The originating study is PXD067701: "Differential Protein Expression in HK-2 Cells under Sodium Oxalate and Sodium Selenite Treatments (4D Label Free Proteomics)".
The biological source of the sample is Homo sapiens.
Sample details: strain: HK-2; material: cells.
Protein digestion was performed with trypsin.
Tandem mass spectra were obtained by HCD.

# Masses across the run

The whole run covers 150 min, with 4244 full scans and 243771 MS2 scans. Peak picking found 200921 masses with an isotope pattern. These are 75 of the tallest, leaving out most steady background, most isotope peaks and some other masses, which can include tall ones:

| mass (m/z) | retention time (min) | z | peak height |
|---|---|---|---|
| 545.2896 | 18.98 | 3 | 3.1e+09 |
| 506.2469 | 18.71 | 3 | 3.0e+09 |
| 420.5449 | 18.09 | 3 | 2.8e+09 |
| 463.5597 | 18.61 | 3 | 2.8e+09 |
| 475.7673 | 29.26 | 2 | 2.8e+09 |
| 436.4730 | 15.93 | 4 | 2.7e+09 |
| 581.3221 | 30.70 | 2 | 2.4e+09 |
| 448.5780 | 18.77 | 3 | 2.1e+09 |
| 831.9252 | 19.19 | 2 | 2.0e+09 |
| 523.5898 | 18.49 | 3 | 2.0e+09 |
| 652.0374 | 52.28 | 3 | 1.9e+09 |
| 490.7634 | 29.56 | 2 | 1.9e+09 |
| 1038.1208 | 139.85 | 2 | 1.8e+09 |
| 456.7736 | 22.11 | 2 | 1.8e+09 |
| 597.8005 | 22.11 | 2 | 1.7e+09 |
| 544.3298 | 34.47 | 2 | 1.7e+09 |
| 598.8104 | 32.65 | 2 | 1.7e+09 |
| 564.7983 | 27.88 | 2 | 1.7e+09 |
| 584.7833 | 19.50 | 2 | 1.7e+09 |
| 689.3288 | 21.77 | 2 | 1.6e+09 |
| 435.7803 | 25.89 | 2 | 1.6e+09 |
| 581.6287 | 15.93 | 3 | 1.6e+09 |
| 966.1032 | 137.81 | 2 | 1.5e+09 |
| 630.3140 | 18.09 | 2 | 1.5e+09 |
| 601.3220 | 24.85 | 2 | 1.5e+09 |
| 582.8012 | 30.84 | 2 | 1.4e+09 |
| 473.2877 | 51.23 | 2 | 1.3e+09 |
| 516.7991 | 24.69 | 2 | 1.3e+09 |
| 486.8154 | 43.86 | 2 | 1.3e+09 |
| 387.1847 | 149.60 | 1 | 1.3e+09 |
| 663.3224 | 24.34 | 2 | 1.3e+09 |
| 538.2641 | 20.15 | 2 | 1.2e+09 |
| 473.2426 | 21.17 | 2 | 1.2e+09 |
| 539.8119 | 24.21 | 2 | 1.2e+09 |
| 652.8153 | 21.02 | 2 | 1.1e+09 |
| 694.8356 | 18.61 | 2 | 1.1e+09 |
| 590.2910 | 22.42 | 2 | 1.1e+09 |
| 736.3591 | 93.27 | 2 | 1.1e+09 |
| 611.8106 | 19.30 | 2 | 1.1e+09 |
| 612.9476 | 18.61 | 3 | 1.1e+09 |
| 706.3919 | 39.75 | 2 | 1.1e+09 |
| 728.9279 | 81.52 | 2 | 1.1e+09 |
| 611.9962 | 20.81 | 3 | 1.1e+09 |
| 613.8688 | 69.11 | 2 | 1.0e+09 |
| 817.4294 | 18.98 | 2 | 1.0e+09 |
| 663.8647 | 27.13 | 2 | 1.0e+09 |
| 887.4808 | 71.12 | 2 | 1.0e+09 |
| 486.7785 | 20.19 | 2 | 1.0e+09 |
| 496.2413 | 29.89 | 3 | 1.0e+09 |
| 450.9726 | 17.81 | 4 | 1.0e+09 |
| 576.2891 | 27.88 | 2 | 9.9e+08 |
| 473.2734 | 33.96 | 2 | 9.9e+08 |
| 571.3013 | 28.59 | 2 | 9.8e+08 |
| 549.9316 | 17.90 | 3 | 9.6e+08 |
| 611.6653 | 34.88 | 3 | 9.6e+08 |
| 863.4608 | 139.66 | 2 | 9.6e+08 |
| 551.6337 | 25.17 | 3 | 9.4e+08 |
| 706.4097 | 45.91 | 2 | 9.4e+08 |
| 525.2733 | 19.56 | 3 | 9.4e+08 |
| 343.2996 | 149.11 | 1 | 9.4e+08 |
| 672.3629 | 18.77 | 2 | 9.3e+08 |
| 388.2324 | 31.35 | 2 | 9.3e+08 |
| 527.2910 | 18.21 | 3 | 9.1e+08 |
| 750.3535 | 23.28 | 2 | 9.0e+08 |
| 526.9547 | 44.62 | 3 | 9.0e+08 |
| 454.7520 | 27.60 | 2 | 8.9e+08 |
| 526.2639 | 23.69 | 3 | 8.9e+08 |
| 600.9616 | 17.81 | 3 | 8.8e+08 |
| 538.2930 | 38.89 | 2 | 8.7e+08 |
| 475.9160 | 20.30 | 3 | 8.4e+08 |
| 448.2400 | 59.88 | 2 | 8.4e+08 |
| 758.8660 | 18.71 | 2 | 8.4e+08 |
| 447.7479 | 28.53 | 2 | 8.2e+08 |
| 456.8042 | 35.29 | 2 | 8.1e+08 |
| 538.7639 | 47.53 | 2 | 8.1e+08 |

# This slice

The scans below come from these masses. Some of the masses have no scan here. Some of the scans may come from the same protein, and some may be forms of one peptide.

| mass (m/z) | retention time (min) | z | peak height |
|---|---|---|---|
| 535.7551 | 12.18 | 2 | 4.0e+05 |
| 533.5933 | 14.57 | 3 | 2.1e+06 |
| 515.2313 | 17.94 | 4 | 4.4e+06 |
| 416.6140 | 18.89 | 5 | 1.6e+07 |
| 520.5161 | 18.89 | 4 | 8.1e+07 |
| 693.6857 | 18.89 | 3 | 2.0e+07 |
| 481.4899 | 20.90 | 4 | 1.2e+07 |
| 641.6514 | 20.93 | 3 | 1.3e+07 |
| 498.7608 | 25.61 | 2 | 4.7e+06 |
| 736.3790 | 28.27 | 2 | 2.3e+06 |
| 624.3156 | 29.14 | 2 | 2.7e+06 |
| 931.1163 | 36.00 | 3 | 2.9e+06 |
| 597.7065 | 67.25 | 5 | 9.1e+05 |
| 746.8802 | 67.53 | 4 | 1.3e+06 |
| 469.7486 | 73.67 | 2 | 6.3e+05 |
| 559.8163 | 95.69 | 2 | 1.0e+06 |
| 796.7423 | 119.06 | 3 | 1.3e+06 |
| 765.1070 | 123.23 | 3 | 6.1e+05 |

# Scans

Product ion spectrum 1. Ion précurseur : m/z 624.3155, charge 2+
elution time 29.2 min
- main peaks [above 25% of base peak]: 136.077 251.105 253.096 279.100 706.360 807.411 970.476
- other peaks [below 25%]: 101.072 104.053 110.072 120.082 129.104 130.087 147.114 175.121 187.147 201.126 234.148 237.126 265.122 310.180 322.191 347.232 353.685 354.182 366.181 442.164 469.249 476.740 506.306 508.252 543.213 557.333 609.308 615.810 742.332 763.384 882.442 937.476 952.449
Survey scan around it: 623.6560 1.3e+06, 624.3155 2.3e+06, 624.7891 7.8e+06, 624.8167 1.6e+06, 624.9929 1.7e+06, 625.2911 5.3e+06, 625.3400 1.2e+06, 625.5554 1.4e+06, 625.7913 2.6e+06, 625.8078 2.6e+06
Interpreted peaks: {"147.114": "y1+ +K", "310.180": "y2+ +Y", "506.306": "y4+ +PV", "882.442": "y7+ +NFD", "253.096": "b2+ +DH", "366.181": "b3+ +I", "742.332": "b6+ +NFD", "129.104": "y1-H2O+", "130.087": "y1-NH3+", "110.072": "Imm-H", "120.082": "Imm-F", "136.077": "Imm-Y"}
Candidate: DHINFDPVYK
ID confidence: 0.99
Also possible: none

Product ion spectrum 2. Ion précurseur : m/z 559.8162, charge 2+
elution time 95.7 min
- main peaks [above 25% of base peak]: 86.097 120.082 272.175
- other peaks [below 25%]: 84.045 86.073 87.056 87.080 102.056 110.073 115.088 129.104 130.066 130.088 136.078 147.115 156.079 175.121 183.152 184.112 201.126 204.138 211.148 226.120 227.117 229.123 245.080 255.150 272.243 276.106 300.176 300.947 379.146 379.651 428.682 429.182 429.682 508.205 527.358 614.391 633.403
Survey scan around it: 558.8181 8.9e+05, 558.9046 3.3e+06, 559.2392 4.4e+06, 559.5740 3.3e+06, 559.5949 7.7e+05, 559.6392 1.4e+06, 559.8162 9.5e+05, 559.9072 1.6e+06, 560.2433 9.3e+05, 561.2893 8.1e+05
Interpreted peaks: {"147.115": "y1+ +K", "204.138": "y2+ +G", "527.358": "y5+ +PLL", "614.391": "y6+ +S", "245.080": "b2+ +ED", "129.104": "y1-H2O+", "130.088": "y1-NH3+", "102.056": "a1+", "84.045": "Imm-E-H2O", "86.097": "Imm-L/I", "120.082": "Imm-F"}
Candidate: EDFLSPLLGK
ID confidence: 0.60
Also possible: none

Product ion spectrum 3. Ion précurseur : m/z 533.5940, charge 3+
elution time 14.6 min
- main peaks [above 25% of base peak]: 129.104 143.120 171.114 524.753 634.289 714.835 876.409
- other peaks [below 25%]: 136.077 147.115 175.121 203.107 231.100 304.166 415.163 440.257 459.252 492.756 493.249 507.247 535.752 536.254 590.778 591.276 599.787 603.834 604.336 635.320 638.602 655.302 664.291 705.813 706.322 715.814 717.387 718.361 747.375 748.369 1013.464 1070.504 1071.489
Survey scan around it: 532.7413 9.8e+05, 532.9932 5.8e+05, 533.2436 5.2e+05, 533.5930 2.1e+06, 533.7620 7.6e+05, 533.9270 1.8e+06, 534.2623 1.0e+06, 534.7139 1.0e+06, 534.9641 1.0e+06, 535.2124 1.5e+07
Interpreted peaks: {"175.121": "y1+ +R", "304.166": "y2+ +E", "634.289": "y5+ +SNE", "747.375": "y6+ +L", "876.409": "y7+ +E", "1013.464": "y8+ +H", "507.247": "y8++", "1070.504": "y9+ +G", "535.752": "y9++", "599.787": "y10++ +Q", "664.291": "y11++ +E", "714.835": "y12++ +T", "171.114": "b2+ +AV", "590.778": "y10-H2O++", "591.276": "y10-NH3++", "655.302": "y11-H2O++", "705.813": "y12-H2O++", "706.322": "b7-NH3+", "143.120": "a2+", "203.107": "int. TE-CO", "231.100": "int. TE"}
Candidate: AVTEQGHELSNEER
ID confidence: 0.99
Also possible: none

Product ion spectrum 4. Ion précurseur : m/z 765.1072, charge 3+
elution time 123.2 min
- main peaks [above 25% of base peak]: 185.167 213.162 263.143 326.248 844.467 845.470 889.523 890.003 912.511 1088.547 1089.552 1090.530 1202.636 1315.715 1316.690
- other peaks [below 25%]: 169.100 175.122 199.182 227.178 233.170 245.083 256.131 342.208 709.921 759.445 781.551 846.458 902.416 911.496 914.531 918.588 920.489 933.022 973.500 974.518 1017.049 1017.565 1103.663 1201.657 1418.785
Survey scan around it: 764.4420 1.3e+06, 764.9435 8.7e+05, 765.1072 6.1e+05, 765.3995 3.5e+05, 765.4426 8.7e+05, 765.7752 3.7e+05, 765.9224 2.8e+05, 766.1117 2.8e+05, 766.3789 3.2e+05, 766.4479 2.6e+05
Interpreted peaks: {"175.122": "y1+ +R", "918.588": "y8+", "1103.663": "y10+ +GQ", "1418.785": "y13+ +SDL", "709.921": "y13++", "759.445": "y14++ +V", "933.022": "y17++ +SPY", "1017.049": "y19++ +PA", "911.496": "b17++", "342.208": "y3-NH3+"}
Candidate: FLPASPYVSDLGQHPVLLALR
ID confidence: 0.90
Also possible: none

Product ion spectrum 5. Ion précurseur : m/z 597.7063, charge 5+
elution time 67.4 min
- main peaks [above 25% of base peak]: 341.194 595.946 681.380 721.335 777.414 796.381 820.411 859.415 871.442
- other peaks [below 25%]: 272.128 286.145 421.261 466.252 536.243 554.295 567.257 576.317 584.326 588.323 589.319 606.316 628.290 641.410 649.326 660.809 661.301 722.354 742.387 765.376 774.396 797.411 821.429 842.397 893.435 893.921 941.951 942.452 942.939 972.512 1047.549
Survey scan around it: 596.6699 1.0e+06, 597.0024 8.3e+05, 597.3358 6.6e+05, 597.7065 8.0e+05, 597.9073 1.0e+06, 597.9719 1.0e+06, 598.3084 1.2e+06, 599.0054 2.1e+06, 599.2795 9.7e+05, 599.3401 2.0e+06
Interpreted peaks: {"421.261": "y3+ +FVR", "584.326": "y4+ +Y", "681.380": "y5+ +P", "341.194": "y5++", "660.809": "b11++", "595.946": "b15+++", "941.951": "b16++ +P", "628.290": "b16+++", "286.145": "int. TPS", "942.452": "b16++ 13C"}
Candidate: HEHYPTPSGWQPPRDPPPNLPYFVR
ID confidence: 0.90
Also possible: none

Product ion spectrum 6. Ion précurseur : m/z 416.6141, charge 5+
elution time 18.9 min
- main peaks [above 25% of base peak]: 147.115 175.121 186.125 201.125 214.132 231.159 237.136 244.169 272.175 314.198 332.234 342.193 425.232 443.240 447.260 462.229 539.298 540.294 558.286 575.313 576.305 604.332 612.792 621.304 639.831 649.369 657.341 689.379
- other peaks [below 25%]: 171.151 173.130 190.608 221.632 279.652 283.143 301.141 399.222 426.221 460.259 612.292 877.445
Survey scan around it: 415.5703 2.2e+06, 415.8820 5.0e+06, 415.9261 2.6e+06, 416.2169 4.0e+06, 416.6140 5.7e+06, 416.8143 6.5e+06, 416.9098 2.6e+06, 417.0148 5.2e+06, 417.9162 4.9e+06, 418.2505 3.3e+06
Interpreted peaks: {"147.115": "y1+ +K", "332.234": "y3+ +GK", "447.260": "y4+ +D", "576.305": "y5+ +E", "877.445": "y8+ +GML", "214.132": "b2+ +RG", "342.193": "b3+ +Q", "443.240": "b4+ +T", "558.286": "y5-H2O+", "279.652": "y5-H2O++", "425.232": "b4-H2O+", "621.304": "b11-H2O++", "314.198": "a3+", "186.125": "int. GK", "237.136": "int. VH"}
Candidate: RGQTC(+57.02)VVHYTGMLEDGKK
ID confidence: 0.99
Also possible: none

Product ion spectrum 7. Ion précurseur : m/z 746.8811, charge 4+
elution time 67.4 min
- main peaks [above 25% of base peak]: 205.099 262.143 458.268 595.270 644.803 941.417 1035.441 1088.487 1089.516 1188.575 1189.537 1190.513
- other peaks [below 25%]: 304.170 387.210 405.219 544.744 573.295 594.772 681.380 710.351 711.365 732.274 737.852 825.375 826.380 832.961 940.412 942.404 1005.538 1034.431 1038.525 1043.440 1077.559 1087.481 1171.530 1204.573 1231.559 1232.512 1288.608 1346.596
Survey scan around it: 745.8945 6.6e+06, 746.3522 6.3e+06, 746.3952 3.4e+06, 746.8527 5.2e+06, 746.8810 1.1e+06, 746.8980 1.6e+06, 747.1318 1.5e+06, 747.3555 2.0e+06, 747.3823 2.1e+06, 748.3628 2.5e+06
Interpreted peaks: {"681.380": "y5+", "1005.538": "y8+ +PNL", "832.961": "y14++", "1087.481": "b19-NH3++"}
Candidate: HEHYPTPSGWQPPRDPPPNLPYFVR
ID confidence: 0.60
Also possible: none

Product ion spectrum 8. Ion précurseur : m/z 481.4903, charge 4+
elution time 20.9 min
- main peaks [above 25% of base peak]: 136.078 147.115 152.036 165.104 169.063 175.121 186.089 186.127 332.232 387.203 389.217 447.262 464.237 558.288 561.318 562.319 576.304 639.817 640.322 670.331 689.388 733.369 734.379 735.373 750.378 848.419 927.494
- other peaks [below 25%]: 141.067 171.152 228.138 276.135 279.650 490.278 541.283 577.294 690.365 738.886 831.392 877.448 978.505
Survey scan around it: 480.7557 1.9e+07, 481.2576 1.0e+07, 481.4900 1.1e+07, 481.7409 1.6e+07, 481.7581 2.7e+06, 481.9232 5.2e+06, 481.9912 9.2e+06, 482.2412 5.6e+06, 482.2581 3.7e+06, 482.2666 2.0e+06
Relative to scan 6, this peptide measures about 156.10 Da lighter. Shared peaks include that scan's y1+, y3+, y4+, y5+ and y8+. Shifted by that mass: scan 6's b3+ to 186.089 (b2+ here).
Interpreted peaks: {"147.115": "y1+ +K", "332.232": "y3+ +GK", "447.262": "y4+ +D", "576.304": "y5+ +E", "689.388": "y6+ +L", "877.448": "y8+ +GM", "978.505": "y9+ +T", "639.817": "y11++ +HY", "738.886": "y13++ +VV", "186.089": "b2+ +GQ", "558.288": "y5-H2O+", "279.650": "y5-H2O++", "169.063": "b2-NH3+", "136.078": "Imm-Y", "640.322": "y11++ 13C"}
Candidate: GQTC(+57.02)VVHYTGMLEDGKK
ID confidence: 0.99
Also possible: none

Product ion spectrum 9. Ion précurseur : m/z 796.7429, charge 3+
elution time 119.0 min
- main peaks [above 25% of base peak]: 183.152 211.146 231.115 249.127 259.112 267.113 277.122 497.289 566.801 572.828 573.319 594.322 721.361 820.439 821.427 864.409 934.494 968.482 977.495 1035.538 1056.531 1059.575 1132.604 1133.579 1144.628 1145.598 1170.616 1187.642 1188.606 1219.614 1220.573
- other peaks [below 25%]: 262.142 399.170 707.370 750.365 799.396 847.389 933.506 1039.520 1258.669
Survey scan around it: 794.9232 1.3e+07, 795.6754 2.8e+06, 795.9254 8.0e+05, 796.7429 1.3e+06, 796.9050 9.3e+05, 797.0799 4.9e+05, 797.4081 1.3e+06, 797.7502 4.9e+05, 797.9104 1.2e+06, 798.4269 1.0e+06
Interpreted peaks: no assignments
Candidate: no reliable match

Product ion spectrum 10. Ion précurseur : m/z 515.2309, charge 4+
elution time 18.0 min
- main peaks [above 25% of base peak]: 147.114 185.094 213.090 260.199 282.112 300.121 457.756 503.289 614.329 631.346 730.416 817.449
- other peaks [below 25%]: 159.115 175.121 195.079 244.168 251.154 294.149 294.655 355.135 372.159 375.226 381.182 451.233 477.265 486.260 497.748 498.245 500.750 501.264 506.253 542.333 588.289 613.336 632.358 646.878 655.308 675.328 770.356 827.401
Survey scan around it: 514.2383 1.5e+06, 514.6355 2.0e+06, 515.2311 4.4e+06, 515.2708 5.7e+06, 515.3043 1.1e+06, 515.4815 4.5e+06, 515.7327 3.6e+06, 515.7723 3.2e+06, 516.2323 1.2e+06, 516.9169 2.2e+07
Interpreted peaks: {"175.121": "y1+ +R", "451.233": "y3+ +FE", "588.289": "y4+ +H", "294.655": "y4++", "675.328": "y5+ +S", "500.750": "y8++ +PDI"}
Candidate: QNC(+57.02)SQHESSPDISHFER
ID confidence: 0.90
Also possible: none

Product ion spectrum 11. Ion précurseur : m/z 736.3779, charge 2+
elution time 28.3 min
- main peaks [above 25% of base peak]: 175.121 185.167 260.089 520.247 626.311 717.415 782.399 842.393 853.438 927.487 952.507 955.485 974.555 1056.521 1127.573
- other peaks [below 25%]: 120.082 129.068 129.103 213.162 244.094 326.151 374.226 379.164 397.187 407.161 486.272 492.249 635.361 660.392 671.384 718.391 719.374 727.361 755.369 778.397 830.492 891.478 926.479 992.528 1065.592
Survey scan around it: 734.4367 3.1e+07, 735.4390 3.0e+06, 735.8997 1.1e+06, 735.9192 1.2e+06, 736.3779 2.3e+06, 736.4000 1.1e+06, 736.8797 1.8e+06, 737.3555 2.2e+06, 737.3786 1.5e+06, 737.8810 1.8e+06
Interpreted peaks: {"175.121": "y1+ +R", "626.311": "y5+", "782.399": "y7+ +GV", "853.438": "y8+ +A", "952.507": "y9+ +V", "1065.592": "y10+ +L", "260.089": "b3+ +SGD", "407.161": "b4+ +F", "520.247": "b5+ +L", "379.164": "a4+", "492.249": "a5+", "120.082": "Imm-F"}
Candidate: SGDFLVAGVGQEHR
ID confidence: 0.99
Also possible: none

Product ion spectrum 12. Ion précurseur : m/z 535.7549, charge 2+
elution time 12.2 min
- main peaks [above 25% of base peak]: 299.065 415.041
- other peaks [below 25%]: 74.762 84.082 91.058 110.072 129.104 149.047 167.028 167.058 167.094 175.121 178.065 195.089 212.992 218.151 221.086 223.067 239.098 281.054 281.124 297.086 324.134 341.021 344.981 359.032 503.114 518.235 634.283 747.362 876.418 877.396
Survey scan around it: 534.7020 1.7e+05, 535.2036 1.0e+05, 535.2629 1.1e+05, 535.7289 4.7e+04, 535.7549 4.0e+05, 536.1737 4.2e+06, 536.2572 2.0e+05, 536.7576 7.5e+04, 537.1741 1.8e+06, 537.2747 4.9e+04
Relative to scan 3, this peptide measures about 528.26 Da lighter. Recurring here: scan 3's y1+, y5+, y6+ and y7+.
Interpreted peaks: {"175.121": "y1+ +R", "634.283": "y5+", "747.362": "y6+ +L", "876.418": "y7+ +E", "195.089": "b2+ +GH", "324.134": "b3+ +E", "167.094": "a2+", "110.072": "Imm-H"}
Candidate: GHELSNEER
ID confidence: 0.75
Also possible: none

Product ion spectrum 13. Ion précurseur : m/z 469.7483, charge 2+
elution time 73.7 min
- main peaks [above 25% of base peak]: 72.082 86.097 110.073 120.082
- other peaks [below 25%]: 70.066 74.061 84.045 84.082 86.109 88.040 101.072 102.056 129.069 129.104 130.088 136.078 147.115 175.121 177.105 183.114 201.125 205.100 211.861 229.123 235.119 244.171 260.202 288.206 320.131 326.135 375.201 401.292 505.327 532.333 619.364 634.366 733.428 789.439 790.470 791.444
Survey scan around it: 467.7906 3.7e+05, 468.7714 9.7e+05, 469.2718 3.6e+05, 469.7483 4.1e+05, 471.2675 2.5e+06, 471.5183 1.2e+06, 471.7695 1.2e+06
Interpreted peaks: {"175.121": "y1+ +R", "288.206": "y2+ +L", "401.292": "y3+ +L", "532.333": "y4+ +M", "619.364": "y5+ +S", "320.131": "b3+ +DGF", "88.040": "a1+", "177.105": "int. GF-CO", "205.100": "int. GF", "86.097": "Imm-L/I", "120.082": "Imm-F"}
Candidate: DGFSMLLR
ID confidence: 0.85
Also possible: none

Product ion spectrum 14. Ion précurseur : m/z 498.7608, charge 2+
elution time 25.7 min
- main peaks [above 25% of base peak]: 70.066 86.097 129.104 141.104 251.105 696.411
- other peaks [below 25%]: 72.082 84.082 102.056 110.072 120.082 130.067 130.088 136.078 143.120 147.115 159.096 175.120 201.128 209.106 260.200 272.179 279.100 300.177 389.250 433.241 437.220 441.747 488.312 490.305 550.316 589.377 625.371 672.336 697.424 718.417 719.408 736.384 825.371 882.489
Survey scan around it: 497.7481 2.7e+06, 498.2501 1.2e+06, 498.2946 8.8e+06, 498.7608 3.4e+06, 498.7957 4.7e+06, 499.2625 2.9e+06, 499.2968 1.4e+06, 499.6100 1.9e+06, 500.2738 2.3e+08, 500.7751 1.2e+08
Interpreted peaks: {"175.120": "y1+ +R", "389.250": "y3+ +LT", "490.305": "y4+ +T", "589.377": "y5+ +V", "718.417": "y6+ +E", "279.100": "b2+ +DY", "251.105": "a2+", "72.082": "Imm-V", "86.097": "Imm-L/I", "102.056": "Imm-E", "136.078": "Imm-Y"}
Candidate: DYEVTLTR
ID confidence: 0.99
Also possible: none

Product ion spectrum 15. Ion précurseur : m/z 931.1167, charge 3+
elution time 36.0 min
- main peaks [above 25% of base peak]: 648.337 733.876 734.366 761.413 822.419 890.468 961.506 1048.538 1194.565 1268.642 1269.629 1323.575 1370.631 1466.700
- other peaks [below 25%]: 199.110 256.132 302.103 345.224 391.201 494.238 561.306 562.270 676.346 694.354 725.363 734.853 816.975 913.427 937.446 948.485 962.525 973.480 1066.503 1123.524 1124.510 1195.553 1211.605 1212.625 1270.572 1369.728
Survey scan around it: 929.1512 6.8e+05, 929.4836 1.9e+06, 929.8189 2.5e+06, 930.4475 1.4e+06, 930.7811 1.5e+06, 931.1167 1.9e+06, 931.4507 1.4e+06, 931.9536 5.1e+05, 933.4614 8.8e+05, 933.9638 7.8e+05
Interpreted peaks: no assignments
Candidate: none found

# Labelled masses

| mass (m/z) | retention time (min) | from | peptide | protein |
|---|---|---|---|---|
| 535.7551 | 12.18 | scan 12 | GHELSNEER (uncertain) | YWHAB, if the peptide is right |
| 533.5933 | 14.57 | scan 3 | AVTEQGHELSNEER | YWHAB |
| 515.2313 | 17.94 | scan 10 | QNC(+57.02)SQHESSPDISHFER | IL6ST |
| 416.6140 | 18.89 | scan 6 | RGQTC(+57.02)VVHYTGMLEDGKK | FKBP1A |
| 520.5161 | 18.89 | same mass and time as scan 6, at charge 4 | RGQTC(+57.02)VVHYTGMLEDGKK | FKBP1A |
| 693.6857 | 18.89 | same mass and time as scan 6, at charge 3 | RGQTC(+57.02)VVHYTGMLEDGKK | FKBP1A |
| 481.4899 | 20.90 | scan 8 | GQTC(+57.02)VVHYTGMLEDGKK | FKBP1A |
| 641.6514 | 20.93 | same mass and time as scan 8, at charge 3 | GQTC(+57.02)VVHYTGMLEDGKK | FKBP1A |
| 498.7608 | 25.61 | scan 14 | DYEVTLTR | IL6ST |
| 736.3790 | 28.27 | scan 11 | SGDFLVAGVGQEHR | RRP9 |
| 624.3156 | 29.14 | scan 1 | DHINFDPVYK | IL6ST |
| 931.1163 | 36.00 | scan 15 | unknown | - |
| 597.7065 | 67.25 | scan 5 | HEHYPTPSGWQPPRDPPPNLPYFVR | MRPL49 |
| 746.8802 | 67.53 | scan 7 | HEHYPTPSGWQPPRDPPPNLPYFVR (uncertain) | MRPL49, if the peptide is right |
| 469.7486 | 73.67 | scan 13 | DGFSMLLR | MMS22L |
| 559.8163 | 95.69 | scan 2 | EDFLSPLLGK (uncertain) | MRPL49, if the peptide is right |
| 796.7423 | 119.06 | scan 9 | unknown | - |
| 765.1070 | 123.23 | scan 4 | FLPASPYVSDLGQHPVLLALR | MMS22L |

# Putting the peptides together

- Scans 1, 10 and 14: 3 peptides of Interleukin-6 receptor subunit beta (IL6ST, P40189). These scans cover residues 210-219, 365-372 and 817-833 of its 918 residues.
- Scans 4 and 13: 2 peptides of Protein MMS22-like (MMS22L, Q6ZRQ5). These scans cover residues 651-658 and 1034-1054 of its 1243 residues.
- Scans 6 and 8: 2 peptides of Peptidyl-prolyl cis-trans isomerase FKBP1A (FKBP1A, P62942). These scans cover residues 19-36 of its 108 residues.